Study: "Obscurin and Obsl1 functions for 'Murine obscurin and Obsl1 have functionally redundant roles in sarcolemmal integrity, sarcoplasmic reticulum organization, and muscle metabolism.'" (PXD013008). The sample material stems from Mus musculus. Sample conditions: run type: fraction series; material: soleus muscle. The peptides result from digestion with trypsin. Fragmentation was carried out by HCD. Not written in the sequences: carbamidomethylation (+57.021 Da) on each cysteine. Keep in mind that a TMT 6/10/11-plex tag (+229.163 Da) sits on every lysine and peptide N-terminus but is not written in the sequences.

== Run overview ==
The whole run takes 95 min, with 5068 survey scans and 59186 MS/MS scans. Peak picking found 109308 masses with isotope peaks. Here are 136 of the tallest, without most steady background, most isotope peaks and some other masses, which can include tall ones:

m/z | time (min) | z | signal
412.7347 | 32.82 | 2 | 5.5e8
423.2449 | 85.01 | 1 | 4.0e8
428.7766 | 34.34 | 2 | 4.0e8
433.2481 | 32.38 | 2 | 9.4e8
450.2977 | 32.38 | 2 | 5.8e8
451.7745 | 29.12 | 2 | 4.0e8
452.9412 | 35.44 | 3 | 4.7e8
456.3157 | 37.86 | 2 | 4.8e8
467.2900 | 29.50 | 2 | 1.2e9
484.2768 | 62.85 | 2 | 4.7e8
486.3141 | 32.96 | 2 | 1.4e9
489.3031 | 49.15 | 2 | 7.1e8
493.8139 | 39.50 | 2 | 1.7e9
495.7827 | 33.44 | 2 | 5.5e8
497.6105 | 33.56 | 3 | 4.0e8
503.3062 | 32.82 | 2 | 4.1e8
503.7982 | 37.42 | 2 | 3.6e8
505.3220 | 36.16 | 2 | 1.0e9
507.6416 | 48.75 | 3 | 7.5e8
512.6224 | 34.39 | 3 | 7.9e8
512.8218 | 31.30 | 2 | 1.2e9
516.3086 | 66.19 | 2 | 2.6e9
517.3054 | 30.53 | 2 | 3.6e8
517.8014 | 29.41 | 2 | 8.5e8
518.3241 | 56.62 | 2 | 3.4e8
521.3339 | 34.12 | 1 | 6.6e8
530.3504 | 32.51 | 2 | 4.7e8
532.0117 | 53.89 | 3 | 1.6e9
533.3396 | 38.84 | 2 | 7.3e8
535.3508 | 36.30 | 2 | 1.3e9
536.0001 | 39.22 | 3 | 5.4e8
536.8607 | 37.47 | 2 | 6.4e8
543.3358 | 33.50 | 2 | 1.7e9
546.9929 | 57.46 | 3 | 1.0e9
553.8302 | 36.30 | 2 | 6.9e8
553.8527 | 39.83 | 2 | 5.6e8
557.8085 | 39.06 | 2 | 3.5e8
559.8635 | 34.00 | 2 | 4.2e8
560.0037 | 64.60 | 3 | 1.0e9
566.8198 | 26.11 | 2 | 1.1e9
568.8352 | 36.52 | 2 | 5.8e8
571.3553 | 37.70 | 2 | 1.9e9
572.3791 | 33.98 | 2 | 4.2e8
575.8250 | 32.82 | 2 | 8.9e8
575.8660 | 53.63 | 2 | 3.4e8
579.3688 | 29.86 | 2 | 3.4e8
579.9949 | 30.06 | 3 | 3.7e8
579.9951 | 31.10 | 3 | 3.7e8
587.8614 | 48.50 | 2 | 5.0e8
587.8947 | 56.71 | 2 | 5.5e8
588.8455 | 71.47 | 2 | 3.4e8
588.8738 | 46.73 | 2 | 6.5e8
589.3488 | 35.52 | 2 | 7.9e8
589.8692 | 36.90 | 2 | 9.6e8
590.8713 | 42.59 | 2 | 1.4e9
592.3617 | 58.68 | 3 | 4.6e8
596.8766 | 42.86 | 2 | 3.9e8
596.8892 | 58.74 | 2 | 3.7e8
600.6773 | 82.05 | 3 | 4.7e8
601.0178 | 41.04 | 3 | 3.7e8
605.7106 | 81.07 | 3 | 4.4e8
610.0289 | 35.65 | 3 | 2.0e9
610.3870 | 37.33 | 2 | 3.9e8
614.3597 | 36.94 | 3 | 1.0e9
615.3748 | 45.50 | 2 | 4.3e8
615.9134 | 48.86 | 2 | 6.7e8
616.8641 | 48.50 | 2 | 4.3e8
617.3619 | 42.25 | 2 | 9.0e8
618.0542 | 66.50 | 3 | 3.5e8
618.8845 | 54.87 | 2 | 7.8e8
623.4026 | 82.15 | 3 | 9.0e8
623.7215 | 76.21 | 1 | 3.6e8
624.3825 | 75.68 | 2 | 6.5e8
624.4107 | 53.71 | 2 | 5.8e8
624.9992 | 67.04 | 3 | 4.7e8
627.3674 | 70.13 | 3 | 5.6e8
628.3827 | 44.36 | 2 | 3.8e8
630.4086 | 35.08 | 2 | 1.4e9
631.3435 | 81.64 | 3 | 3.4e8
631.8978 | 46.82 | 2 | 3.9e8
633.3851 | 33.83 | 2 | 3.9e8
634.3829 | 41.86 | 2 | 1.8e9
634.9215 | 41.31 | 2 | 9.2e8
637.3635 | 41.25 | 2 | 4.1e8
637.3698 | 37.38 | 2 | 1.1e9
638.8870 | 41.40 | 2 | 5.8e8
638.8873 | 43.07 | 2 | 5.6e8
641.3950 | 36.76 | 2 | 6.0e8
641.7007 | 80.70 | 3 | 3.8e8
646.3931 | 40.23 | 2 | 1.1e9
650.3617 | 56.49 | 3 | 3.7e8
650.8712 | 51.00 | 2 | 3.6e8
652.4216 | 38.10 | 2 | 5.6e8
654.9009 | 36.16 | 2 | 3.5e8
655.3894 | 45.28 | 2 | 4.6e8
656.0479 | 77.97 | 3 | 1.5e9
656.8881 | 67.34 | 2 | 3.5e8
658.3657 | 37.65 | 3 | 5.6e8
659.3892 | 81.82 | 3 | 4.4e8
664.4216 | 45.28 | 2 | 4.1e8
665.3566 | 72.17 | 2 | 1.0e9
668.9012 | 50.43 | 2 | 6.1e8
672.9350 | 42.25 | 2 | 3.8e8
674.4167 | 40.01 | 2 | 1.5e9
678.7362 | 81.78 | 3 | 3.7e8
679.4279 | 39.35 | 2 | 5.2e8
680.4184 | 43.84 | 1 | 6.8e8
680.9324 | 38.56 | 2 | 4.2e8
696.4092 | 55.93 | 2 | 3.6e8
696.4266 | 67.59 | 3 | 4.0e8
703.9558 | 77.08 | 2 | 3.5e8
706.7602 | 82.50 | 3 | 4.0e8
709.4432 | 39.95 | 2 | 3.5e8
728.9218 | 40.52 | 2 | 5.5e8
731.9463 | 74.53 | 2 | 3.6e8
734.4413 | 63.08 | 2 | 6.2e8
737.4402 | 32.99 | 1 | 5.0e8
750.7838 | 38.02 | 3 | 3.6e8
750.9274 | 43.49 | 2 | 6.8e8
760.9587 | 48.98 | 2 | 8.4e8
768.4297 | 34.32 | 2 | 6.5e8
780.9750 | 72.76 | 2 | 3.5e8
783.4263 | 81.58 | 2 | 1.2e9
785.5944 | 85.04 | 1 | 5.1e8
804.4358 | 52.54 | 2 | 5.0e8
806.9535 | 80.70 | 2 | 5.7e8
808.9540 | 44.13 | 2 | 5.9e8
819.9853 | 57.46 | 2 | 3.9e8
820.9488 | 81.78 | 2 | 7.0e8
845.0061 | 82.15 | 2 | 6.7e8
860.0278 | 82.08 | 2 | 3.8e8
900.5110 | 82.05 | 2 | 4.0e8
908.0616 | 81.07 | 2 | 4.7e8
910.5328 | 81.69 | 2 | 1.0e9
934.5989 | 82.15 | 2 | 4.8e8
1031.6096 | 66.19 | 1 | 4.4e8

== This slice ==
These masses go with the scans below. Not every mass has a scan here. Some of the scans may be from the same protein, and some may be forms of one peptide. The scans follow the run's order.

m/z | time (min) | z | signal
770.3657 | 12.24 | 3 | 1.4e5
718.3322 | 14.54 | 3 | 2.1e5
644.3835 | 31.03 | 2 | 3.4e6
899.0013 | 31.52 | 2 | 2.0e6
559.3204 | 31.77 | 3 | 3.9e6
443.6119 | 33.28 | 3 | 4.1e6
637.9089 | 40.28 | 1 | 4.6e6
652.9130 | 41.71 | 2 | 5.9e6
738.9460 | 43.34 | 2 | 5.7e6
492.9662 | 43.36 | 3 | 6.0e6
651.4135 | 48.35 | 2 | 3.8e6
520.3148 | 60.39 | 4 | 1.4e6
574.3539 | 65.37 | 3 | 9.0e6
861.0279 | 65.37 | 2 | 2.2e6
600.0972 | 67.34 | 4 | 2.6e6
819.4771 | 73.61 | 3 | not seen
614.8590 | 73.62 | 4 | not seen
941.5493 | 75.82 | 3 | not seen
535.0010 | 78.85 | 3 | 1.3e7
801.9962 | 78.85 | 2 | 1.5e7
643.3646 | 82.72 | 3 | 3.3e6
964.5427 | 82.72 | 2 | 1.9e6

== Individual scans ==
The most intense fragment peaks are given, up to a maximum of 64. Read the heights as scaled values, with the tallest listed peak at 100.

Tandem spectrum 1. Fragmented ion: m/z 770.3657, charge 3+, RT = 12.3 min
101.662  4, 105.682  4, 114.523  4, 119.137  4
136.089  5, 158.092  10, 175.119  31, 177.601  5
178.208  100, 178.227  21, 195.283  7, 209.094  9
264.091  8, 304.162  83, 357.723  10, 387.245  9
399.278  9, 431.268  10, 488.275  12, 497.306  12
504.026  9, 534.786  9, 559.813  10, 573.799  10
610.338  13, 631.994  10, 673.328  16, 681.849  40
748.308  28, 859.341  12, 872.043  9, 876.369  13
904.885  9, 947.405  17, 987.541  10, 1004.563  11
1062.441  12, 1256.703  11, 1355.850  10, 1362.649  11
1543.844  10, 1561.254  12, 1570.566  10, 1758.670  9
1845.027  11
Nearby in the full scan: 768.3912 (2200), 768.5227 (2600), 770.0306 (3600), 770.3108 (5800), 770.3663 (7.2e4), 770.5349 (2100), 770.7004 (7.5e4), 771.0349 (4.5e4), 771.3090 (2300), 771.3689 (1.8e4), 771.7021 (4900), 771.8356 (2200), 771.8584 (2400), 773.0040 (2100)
Assigned peaks:
mz,ion
175.119,y1
304.162,y2
748.308,y6
876.369,y7
947.405,y8
1062.441,y9
357.723,b4²⁺
488.275,b7²⁺
573.799,b9²⁺
681.849,b11²⁺
158.092,y1-NH3
859.341,y7-NH3
497.306,b2-NH3
673.328,b11-NH3²⁺
Peptide: RQLSSSSGNTDAQAEEDER
Match confidence: confident
From: CAP-Gly domain-containing linker protein 1 (Clip1, Q922J3)

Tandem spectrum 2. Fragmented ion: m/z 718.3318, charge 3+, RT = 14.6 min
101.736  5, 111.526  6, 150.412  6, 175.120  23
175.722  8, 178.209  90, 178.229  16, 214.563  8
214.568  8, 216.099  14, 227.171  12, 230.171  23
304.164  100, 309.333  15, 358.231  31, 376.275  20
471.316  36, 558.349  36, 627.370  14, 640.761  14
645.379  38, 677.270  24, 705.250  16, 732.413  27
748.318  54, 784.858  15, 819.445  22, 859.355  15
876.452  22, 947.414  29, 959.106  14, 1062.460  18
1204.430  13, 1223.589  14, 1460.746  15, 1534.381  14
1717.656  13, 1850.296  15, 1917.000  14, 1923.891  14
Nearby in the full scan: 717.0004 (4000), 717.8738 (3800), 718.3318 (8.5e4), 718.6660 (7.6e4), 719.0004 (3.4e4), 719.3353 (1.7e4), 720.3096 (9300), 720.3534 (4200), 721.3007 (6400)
Compared with scan 1, the neutral mass is about 156.10 Da lighter. Recurring here: that scan's y1, y2, y6 and y8.
Assigned peaks:
mz,ion
175.120,y1
304.164,y2
677.270,y5
748.318,y6
947.414,y8
358.231,b1
471.316,b2
558.349,b3
645.379,b4
732.413,b5
819.445,b6
859.355,y7-NH3
627.370,b4-H2O
216.099,int NT
230.171,tag ion
Peptide: QLSSSSGNTDAQAEEDER
Match confidence: confident
From: CAP-Gly domain-containing linker protein 1 (Clip1, Q922J3)

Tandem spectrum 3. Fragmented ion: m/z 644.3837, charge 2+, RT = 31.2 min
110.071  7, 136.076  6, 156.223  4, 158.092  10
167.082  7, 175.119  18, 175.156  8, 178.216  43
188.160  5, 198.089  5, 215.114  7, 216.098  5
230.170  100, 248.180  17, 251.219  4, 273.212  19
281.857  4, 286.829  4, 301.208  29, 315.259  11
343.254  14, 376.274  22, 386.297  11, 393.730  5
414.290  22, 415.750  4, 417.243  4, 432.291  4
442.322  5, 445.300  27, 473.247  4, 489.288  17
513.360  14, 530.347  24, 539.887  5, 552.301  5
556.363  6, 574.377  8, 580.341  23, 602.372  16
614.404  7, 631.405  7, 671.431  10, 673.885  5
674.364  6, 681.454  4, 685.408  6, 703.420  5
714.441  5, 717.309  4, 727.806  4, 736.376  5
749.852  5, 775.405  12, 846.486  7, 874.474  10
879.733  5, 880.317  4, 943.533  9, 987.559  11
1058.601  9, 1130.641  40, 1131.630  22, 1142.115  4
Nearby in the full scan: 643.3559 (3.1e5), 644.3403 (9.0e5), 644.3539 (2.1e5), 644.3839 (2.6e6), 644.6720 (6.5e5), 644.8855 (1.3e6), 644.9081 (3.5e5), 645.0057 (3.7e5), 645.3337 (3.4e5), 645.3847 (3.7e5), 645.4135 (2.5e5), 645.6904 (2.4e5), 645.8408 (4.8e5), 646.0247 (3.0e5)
Assigned peaks:
mz,ion
175.119,y1
674.364,y8
775.405,y9
874.474,y10
987.559,y11
301.208,b1
414.290,b2
513.360,b3
614.404,b4
671.431,b5
943.533,b9
158.092,y1-NH3
215.114,y2-NH3
273.212,a1
386.297,a2
198.089,int AGS-H2O
216.098,int AGS
230.170,tag ion
Peptide: ALVTGAGSGIGR
Match confidence: confident
From: (3R)-3-hydroxyacyl-CoA dehydrogenase (Hsd17b8, P50171)

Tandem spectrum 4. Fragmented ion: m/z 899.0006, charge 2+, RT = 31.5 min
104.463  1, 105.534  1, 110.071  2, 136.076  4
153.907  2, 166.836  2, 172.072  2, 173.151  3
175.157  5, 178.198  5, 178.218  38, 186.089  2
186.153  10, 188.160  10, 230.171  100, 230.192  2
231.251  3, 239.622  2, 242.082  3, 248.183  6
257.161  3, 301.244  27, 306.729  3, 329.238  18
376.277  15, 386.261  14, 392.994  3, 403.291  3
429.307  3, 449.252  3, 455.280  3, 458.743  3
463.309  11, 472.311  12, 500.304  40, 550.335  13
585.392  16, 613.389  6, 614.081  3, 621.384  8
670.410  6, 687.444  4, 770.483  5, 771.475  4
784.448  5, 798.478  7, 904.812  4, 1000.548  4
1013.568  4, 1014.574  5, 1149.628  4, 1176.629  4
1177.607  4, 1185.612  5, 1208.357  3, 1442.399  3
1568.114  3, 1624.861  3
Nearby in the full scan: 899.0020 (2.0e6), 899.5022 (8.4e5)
Assigned peaks:
mz,ion
376.277,y1
463.309,y2
550.335,y3
621.384,y4
784.448,y5
329.238,b1
386.261,b2
500.304,b3
613.389,b4
670.410,b5
798.478,b6
1013.568,b8
1176.629,b9
301.244,a1
472.311,a3
585.392,a4
136.076,immonium Y
230.171,tag ion
1014.574,b8+i
Peptide: VGNIGQTNYASSK
Match confidence: confident
From: (3R)-3-hydroxyacyl-CoA dehydrogenase (Hsd17b8, P50171)

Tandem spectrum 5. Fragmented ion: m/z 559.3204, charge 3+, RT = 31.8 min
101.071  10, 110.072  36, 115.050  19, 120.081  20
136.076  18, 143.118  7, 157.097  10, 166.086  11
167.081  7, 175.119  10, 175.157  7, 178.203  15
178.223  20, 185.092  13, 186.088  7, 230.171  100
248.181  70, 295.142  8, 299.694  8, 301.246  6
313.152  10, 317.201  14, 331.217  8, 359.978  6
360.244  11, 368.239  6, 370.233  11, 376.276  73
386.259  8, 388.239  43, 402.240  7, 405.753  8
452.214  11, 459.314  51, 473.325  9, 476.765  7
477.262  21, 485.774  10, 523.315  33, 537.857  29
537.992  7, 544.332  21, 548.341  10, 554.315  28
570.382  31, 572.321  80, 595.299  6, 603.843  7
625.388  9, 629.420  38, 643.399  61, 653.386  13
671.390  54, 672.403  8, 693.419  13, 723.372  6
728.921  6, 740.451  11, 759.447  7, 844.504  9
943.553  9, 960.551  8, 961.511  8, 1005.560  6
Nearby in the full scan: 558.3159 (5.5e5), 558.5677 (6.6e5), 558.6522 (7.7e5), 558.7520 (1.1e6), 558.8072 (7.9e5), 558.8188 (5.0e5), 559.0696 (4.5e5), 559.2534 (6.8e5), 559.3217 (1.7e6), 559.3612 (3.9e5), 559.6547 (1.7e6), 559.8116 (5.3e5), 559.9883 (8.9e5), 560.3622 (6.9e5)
Assigned peaks:
mz,ion
376.276,y1
523.315,y2
693.419,y4
1005.560,y7
317.201,b1
388.239,b2
572.321,b4
671.390,b5
459.314,y2-CH4SO
629.420,y4-CH4SO
844.504,y6-CH4SO
370.233,b2-H2O
554.315,b4-H2O
653.386,b5-H2O
360.244,a2
544.332,a4
643.399,a5
295.142,int PSQ-H2O
313.152,int PSQ
101.071,immonium Q
230.171,tag ion
Peptide: SAPSVPSQGLM(ox)K
Match confidence: confident
From: Myopalladin (Mypn, Q5DTJ9)

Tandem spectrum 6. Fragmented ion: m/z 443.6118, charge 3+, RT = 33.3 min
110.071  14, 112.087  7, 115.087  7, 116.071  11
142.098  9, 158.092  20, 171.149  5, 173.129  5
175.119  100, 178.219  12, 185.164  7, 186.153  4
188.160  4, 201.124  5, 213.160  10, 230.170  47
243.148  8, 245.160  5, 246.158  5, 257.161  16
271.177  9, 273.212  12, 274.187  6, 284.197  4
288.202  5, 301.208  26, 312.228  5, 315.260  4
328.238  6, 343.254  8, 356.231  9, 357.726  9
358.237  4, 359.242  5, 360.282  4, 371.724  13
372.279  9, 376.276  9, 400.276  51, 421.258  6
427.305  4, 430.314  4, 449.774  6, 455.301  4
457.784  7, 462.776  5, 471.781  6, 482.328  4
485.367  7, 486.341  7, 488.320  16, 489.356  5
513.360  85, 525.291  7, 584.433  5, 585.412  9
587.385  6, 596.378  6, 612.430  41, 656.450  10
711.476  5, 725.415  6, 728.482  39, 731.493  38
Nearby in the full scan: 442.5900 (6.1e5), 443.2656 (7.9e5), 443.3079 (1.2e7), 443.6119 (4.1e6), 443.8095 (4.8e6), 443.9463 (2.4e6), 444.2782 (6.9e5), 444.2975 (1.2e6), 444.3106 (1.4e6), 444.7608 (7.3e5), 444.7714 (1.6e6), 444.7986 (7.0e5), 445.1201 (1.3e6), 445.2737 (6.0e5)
Assigned peaks:
mz,ion
175.119,y1
288.202,y2
488.320,y4
587.385,y5
343.254,b1
371.724,b4²⁺
421.258,b5²⁺
471.781,b6²⁺
158.092,y1-NH3
271.177,y2-NH3
482.328,b2-NH3
596.378,b3-NH3
725.415,b4-NH3
462.776,b6-H2O²⁺
315.260,a1
112.087,immonium R-NH3
230.170,tag ion
Peptide: LRNEVTVLR
Match confidence: confident
From: CAP-Gly domain-containing linker protein 1 (Clip1, Q922J3)

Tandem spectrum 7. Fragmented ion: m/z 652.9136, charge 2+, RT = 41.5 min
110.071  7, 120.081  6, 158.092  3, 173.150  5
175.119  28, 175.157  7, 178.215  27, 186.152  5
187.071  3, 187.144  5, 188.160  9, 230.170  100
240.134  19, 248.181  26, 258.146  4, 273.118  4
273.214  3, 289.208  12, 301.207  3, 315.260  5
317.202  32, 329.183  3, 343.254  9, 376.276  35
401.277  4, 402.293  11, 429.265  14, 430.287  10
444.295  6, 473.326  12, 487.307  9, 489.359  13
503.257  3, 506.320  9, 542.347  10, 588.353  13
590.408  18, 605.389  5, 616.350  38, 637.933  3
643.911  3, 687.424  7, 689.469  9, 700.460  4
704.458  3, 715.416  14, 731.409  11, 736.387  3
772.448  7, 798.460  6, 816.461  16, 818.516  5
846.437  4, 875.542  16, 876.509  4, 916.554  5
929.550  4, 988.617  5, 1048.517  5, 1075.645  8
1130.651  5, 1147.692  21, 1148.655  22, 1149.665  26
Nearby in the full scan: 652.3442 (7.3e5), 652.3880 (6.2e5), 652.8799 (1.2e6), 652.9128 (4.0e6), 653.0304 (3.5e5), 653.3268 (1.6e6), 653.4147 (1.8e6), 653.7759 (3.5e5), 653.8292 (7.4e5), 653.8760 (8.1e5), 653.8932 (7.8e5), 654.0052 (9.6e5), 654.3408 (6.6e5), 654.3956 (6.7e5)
Assigned peaks:
mz,ion
376.276,y1
489.359,y2
590.408,y3
689.469,y4
818.516,y5
875.542,y6
988.617,y7
317.202,b1
430.287,b2
487.307,b3
616.350,b4
715.416,b5
816.461,b6
929.550,b7
429.265,y6-H2O²⁺
798.460,b6-H2O
289.208,a1
402.293,a2
588.353,a4
687.424,a5
643.911,p-H2O²⁺
230.170,tag ion
Peptide: SIGEVTLK
Match confidence: confident
From: CAP-Gly domain-containing linker protein 1 (Clip1, Q922J3)

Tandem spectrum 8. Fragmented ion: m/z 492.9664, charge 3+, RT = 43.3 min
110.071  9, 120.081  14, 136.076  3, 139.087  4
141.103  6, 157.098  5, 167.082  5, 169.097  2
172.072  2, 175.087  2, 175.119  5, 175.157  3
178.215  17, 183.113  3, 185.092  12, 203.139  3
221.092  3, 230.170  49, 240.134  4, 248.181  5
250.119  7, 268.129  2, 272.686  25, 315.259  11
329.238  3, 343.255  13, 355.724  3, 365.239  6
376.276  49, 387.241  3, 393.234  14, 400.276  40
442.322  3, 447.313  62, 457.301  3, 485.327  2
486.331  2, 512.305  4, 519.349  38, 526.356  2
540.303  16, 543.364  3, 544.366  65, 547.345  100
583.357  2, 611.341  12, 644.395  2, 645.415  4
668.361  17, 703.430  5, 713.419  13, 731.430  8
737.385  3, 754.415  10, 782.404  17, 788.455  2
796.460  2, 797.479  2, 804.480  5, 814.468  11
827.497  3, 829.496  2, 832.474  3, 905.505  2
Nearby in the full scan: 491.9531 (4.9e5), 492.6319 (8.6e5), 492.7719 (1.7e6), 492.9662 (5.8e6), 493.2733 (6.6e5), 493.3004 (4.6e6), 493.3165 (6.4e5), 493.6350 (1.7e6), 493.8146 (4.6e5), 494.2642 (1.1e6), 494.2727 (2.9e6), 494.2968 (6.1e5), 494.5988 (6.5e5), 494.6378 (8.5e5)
Assigned peaks:
mz,ion
376.276,y1
447.313,y2
544.366,y3
272.686,y3²⁺
645.415,y4
343.255,b1
400.276,b2
547.345,b3
644.395,b4
731.430,b5
832.474,b6
526.356,y3-H2O
713.419,b5-H2O
814.468,b6-H2O
315.259,a1
519.349,a3
703.430,a5
804.480,a6
141.103,int PA-CO
157.098,int PS-CO
167.082,int PS-H2O
169.097,int PA
185.092,int PS
120.081,immonium F
230.170,tag ion
Peptide: IGFPSTTPAK
Match confidence: confident
From: CAP-Gly domain-containing linker protein 1 (Clip1, Q922J3)

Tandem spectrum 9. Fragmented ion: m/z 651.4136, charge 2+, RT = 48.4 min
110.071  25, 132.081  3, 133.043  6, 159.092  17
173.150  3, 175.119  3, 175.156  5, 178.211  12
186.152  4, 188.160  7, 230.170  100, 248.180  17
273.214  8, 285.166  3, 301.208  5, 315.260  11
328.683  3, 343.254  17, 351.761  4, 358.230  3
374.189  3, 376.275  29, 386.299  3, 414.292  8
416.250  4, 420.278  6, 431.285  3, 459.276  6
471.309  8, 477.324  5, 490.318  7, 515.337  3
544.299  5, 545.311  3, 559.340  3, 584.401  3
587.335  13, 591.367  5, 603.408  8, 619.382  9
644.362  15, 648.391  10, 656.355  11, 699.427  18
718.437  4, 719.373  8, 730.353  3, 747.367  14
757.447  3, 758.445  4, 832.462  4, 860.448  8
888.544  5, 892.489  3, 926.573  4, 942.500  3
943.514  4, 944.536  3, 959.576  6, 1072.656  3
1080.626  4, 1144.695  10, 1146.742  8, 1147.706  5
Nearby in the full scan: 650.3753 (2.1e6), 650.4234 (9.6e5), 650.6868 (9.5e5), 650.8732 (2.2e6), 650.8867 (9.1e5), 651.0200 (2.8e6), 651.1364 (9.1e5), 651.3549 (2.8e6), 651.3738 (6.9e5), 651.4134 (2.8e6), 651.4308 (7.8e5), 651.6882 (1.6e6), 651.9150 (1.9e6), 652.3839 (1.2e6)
Assigned peaks:
mz,ion
376.275,y1
490.318,y2
603.408,y3
718.437,y4
888.544,y6
959.576,y7
343.254,b1
414.292,b2
471.309,b3
584.401,b4
699.427,b5
315.260,a1
386.299,a2
230.170,tag ion
Peptide: LAGLDINK
Match confidence: confident
From: cAMP-dependent protein kinase inhibitor alpha (Pkia, P63248)

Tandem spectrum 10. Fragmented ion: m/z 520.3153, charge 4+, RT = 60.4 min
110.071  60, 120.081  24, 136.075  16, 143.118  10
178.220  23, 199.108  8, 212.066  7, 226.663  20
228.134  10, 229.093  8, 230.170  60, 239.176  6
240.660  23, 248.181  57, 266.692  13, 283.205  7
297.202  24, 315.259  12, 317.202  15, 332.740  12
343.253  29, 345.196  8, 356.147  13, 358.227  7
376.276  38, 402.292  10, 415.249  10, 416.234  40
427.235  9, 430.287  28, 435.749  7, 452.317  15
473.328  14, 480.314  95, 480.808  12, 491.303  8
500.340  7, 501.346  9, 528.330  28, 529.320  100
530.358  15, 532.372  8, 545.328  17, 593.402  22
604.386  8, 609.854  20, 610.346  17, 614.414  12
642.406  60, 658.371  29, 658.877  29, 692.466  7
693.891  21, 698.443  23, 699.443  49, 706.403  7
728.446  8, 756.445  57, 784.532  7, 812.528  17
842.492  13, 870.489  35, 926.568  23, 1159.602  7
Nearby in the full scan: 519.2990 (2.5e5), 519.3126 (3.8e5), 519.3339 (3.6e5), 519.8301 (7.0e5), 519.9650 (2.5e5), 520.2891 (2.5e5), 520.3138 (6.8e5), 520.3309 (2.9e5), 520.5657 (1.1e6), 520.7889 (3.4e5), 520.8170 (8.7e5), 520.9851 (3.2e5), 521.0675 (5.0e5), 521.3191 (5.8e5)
Assigned peaks:
mz,ion
376.276,y1
532.372,y2
266.692,y2²⁺
480.808,y6²⁺
545.328,y7²⁺
609.854,y8²⁺
658.371,y9²⁺
693.891,y10²⁺
343.253,b1
480.314,b2
240.660,b2²⁺
593.402,b3
297.202,b3²⁺
692.466,b4
315.259,a1
452.317,a2
356.147,int PEE
110.071,immonium H
230.170,tag ion
658.877,y9²⁺+i
Peptide: LHLVAPEELLSDRK
Match confidence: confident
From: Transforming, acidic coiled-coil containing protein 2 (Tacc2, A0A140LHH8)

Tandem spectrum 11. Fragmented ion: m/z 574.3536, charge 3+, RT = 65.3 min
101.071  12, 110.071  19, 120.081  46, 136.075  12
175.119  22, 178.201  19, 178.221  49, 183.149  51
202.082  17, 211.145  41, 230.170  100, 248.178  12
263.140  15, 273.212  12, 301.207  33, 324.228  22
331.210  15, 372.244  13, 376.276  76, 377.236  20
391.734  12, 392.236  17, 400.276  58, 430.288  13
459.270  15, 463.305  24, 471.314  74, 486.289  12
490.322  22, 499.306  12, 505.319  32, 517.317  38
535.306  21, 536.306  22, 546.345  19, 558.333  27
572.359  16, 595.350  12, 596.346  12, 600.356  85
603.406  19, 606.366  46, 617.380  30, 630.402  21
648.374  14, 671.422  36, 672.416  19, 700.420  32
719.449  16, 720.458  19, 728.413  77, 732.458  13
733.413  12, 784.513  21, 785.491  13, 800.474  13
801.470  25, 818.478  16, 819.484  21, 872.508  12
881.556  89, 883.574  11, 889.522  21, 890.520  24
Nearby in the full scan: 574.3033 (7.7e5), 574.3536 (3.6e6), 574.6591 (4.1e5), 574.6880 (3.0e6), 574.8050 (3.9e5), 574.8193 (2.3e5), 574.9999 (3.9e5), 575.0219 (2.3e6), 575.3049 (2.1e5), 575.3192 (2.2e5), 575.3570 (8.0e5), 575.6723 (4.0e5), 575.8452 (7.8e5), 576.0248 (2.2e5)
Assigned peaks:
mz,ion
376.276,y1
505.319,y2
606.366,y3
719.449,y4
430.288,b2
517.317,b3
630.402,b4
818.478,b6
889.522,b7
499.306,b3-H2O
800.474,b6-H2O
230.170,tag ion
Peptide: SISLTSALLTEK
Match confidence: confident
From: CAP-Gly domain-containing linker protein 1 (Clip1, Q922J3)

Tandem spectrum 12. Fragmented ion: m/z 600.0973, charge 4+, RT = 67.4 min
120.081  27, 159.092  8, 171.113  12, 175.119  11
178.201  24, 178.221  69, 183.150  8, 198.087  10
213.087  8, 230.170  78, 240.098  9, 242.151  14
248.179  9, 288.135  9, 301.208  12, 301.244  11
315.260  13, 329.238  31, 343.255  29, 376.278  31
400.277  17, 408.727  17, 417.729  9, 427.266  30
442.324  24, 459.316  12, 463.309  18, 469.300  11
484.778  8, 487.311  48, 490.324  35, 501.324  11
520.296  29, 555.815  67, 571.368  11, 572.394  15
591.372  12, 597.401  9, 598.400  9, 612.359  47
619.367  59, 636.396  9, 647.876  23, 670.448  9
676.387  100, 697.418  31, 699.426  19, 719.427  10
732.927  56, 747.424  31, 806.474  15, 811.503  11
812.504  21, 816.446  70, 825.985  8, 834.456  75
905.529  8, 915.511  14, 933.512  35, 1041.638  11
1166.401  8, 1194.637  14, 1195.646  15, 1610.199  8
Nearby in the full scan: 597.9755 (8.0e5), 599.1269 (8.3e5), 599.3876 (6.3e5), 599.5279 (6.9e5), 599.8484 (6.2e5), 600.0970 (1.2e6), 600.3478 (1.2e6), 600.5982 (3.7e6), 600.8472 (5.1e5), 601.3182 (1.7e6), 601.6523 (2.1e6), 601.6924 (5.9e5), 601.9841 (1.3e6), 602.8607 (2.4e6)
Assigned peaks:
mz,ion
376.278,y1
463.309,y2
697.418,y4
427.266,y5²⁺
484.778,y6²⁺
520.296,y7²⁺
555.815,y8²⁺
612.359,y9²⁺
647.876,y10²⁺
676.387,y11²⁺
732.927,y12²⁺
825.985,y14²⁺
343.255,b1
490.324,b2
619.367,b3
747.424,b4
834.456,b5
816.446,b5-H2O
915.511,b6-H2O
315.260,a1
591.372,a3
719.427,a4
171.113,int LG
242.151,int LGA
120.081,immonium F
230.170,tag ion
Peptide: IFEQSVLGALAADRPHSK
Match confidence: confident
From: Transforming, acidic coiled-coil containing protein 2 (Tacc2, A0A140LHH8)

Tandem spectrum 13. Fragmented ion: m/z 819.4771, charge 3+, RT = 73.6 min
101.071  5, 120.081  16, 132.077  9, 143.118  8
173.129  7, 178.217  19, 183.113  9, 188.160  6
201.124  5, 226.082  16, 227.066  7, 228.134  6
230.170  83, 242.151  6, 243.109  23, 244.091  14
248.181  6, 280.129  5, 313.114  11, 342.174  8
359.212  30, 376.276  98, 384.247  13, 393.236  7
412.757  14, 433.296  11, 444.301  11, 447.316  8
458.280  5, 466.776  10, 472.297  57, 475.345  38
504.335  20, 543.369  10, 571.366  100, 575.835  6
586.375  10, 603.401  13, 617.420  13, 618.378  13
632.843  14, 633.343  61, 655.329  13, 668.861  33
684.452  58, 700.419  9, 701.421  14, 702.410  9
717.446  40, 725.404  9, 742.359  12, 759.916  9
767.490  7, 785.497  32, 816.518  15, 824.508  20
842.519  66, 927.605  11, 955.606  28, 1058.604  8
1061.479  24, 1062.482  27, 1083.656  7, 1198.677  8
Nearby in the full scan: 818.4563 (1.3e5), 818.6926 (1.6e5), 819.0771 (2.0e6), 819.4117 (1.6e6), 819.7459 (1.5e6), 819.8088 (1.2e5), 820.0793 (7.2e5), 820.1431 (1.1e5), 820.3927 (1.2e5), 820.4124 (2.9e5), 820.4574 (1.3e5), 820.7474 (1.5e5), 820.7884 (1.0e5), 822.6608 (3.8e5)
Assigned peaks:
mz,ion
376.276,y1
475.345,y2
603.401,y3
717.446,y4
816.518,y5
1058.604,y7
359.212,b1
472.297,b2
571.366,b3
684.452,b4
785.497,b5
842.519,b6
955.606,b7
1083.656,b8
1198.677,b9
586.375,y3-NH3
700.419,y4-NH3
767.490,b5-H2O
824.508,b6-H2O
444.301,a2
543.369,a3
927.605,a7
173.129,int SL-CO
183.113,int SL-H2O
201.124,int SL
228.134,int LN
242.151,int LQ
243.109,int NQ
244.091,int QD
101.071,immonium Q
230.170,tag ion
Peptide: ELVLTGLQDSLNQVNQVK
Match confidence: confident
From: CAP-Gly domain-containing linker protein 1 (Clip1, Q922J3)
Probably co-isolated: YFDSFGDLSSASAIM(ox)GNAK, 3+, precursor 819.08. Ions: y2 447.316, y4 618.378, b3 655.329, b4 742.359, b7 1061.479

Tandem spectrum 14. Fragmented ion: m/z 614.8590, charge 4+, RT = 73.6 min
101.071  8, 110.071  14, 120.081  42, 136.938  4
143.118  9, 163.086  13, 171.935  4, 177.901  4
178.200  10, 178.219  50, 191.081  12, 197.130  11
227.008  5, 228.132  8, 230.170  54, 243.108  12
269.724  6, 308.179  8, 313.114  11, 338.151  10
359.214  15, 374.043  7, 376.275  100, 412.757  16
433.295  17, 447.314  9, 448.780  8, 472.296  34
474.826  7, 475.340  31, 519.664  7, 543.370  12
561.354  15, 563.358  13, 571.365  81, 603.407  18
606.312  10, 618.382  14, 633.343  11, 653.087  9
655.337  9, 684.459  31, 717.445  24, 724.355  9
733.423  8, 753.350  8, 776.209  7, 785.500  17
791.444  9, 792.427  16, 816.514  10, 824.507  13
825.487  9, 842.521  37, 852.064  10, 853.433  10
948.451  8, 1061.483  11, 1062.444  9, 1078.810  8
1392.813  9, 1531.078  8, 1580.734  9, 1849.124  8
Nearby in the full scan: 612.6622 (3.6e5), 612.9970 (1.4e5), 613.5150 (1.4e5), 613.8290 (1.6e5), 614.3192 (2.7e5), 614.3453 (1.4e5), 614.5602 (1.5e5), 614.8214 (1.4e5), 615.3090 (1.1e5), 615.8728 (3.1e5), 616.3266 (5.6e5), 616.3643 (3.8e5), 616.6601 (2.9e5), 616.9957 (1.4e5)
The same neutral mass as scan 13, in a different charge state and at about the same time. The peaks in common include scan 13's b4, b5, b6, y1, y2, y3, y4 and y5.
Assigned peaks:
mz,ion
376.275,y1
475.340,y2
603.407,y3
717.445,y4
816.514,y5
359.214,b1
472.296,b2
571.365,b3
684.459,b4
785.500,b5
842.521,b6
824.507,b6-H2O
543.370,a3
228.132,int LN
243.108,int NQ
101.071,immonium Q
230.170,tag ion
Peptide: ELVLTGLQDSLNQVNQVK
Match confidence: confident
From: CAP-Gly domain-containing linker protein 1 (Clip1, Q922J3)

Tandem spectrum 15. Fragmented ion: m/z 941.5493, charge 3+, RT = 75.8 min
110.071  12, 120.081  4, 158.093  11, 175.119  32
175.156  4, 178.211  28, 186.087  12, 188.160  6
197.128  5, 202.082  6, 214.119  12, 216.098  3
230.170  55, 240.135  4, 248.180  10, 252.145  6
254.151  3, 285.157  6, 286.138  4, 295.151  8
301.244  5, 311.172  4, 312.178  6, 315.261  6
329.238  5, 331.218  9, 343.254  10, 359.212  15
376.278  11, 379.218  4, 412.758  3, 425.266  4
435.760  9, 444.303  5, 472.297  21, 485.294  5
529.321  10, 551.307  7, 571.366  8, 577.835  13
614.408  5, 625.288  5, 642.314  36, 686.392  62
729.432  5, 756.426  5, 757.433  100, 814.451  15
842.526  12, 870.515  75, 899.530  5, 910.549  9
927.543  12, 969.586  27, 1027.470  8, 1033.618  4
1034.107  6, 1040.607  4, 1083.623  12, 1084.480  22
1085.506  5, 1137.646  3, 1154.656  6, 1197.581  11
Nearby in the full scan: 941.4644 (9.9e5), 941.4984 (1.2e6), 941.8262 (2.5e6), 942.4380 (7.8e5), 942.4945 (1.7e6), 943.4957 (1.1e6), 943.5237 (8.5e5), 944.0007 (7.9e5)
Assigned peaks:
mz,ion
175.119,y1
910.549,y9
1033.618,y20²⁺
359.212,b1
472.297,b2
529.321,b3
757.433,b5
814.451,b6
927.543,b7
1040.607,b8
1083.623,b19²⁺
158.093,y1-NH3
331.218,a1
444.303,a2
729.432,a5
254.151,int PVG
286.138,int GID
230.170,tag ion
Peptide: ELGIDGLIITNTTVSRPVGLQGALR
Match confidence: fairly confident
From: Dihydroorotate dehydrogenase (quinone), mitochondrial (Dhodh, O35435)

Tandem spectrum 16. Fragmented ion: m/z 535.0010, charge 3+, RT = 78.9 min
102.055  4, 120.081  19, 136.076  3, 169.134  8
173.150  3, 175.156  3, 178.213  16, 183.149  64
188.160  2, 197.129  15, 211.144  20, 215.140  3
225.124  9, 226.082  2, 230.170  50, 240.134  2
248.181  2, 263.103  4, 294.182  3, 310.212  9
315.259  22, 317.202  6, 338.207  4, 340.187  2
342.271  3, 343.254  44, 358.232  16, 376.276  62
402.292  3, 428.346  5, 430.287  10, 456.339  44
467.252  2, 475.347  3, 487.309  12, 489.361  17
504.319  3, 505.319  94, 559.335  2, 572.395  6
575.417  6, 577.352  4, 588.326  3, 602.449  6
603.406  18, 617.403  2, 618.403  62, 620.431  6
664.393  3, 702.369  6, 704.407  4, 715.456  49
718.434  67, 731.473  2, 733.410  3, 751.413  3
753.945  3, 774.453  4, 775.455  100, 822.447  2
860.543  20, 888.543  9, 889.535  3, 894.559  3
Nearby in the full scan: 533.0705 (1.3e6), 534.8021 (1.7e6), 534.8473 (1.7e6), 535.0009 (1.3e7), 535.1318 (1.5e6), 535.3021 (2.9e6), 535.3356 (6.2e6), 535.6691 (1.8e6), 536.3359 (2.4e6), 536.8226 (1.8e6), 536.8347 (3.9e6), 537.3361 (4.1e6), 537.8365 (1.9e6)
Assigned peaks:
mz,ion
376.276,y1
505.319,y2
618.403,y3
715.456,y4
358.232,y4²⁺
343.254,b1
456.339,b2
603.406,b3
718.434,b4
775.455,b5
888.543,b6
487.309,y2-H2O
315.259,a1
428.346,a2
575.417,a3
860.543,a6
183.149,int IP-CO
211.144,int IP
263.103,int FD
340.187,int PLE
102.055,immonium E
120.081,immonium F
230.170,tag ion
Peptide: ILFDGIPLEK
Match confidence: confident
From: Methylmalonyl-CoA mutase, mitochondrial (Mmut, P16332)

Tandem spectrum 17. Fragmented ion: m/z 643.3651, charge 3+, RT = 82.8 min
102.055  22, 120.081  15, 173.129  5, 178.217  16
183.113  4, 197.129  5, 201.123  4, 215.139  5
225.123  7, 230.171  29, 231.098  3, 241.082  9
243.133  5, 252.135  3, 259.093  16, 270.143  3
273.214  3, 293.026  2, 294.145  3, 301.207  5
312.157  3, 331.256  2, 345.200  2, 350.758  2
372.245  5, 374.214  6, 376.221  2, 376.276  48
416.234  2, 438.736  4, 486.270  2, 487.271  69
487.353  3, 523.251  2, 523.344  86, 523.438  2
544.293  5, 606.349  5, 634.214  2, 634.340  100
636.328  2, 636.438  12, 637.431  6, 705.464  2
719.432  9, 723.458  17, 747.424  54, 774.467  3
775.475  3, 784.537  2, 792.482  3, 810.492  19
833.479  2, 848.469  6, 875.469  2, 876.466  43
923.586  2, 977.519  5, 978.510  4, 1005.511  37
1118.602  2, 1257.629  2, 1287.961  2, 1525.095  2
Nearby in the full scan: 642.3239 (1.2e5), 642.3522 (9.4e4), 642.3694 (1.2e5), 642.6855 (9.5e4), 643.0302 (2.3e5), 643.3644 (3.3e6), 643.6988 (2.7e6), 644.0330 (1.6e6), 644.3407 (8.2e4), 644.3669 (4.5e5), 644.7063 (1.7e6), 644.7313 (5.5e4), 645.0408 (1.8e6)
Assigned peaks:
mz,ion
376.276,y1
523.344,y2
723.458,y4
810.492,y5
923.586,y6
301.207,b1
372.245,b2
487.271,b3
634.340,b4
747.424,b5
876.466,b6
1005.511,b7
1118.602,b8
792.482,y5-H2O
273.214,a1
606.349,a4
719.432,a5
848.469,a6
977.519,a7
173.129,int LS-CO
183.113,int LS-H2O
201.123,int LS
215.139,int IE-CO
225.123,int IE-H2O
231.098,int EE-CO
241.082,int EE-H2O
243.133,int IE
259.093,int EE
102.055,immonium E
120.081,immonium F
230.171,tag ion
Peptide: AADFIEELSSLFK
Match confidence: confident
From: Myopalladin (Mypn, Q5DTJ9)

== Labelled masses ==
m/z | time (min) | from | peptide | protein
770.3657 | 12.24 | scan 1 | RQLSSSSGNTDAQAEEDER | Clip1
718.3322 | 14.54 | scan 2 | QLSSSSGNTDAQAEEDER | Clip1
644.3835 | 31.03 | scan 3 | ALVTGAGSGIGR | Hsd17b8
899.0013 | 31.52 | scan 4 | VGNIGQTNYASSK | Hsd17b8
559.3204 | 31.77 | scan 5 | SAPSVPSQGLM(ox)K | Mypn
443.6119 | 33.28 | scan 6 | LRNEVTVLR | Clip1
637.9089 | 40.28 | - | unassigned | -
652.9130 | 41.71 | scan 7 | SIGEVTLK | Clip1
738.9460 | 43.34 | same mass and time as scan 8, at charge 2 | IGFPSTTPAK | Clip1
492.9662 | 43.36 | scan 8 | IGFPSTTPAK | Clip1
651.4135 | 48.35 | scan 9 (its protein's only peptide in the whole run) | LAGLDINK | Pkia (rests on one peptide)
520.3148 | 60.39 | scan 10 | LHLVAPEELLSDRK | Tacc2
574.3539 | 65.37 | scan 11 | SISLTSALLTEK | Clip1
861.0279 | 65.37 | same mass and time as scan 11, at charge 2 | SISLTSALLTEK | Clip1
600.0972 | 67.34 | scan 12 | IFEQSVLGALAADRPHSK | Tacc2
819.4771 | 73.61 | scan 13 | ELVLTGLQDSLNQVNQVK | Clip1
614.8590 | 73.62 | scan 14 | ELVLTGLQDSLNQVNQVK | Clip1
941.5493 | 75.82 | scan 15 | ELGIDGLIITNTTVSRPVGLQGALR | Dhodh
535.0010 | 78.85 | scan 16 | ILFDGIPLEK | Mmut
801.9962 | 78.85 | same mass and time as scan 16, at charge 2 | ILFDGIPLEK | Mmut
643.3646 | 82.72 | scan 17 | AADFIEELSSLFK | Mypn
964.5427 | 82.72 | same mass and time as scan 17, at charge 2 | AADFIEELSSLFK | Mypn

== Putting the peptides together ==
- Scans 1, 2, 6, 7, 8, 11, 13 and 14: 7 peptides of CAP-Gly domain-containing linker protein 1 (Clip1, Q922J3). These scans cover residues 280-289, 782-799, 931-938, 1187-1198, 1205-1213 and 1252-1270 of its 1391 residues.
- Scans 3 and 4: 2 peptides of (3R)-3-hydroxyacyl-CoA dehydrogenase (Hsd17b8, P50171). These scans cover residues 12-23 and 159-171 of its 259 residues.
- Scans 5 and 17: 2 peptides of Myopalladin (Mypn, Q5DTJ9). These scans cover residues 152-164 and 847-858 of its 1315 residues.
- Scans 10 and 12: 2 peptides of Transforming, acidic coiled-coil containing protein 2 (Tacc2, A0A140LHH8). These scans cover residues 1355-1372 and 1740-1753 of its 1919 residues.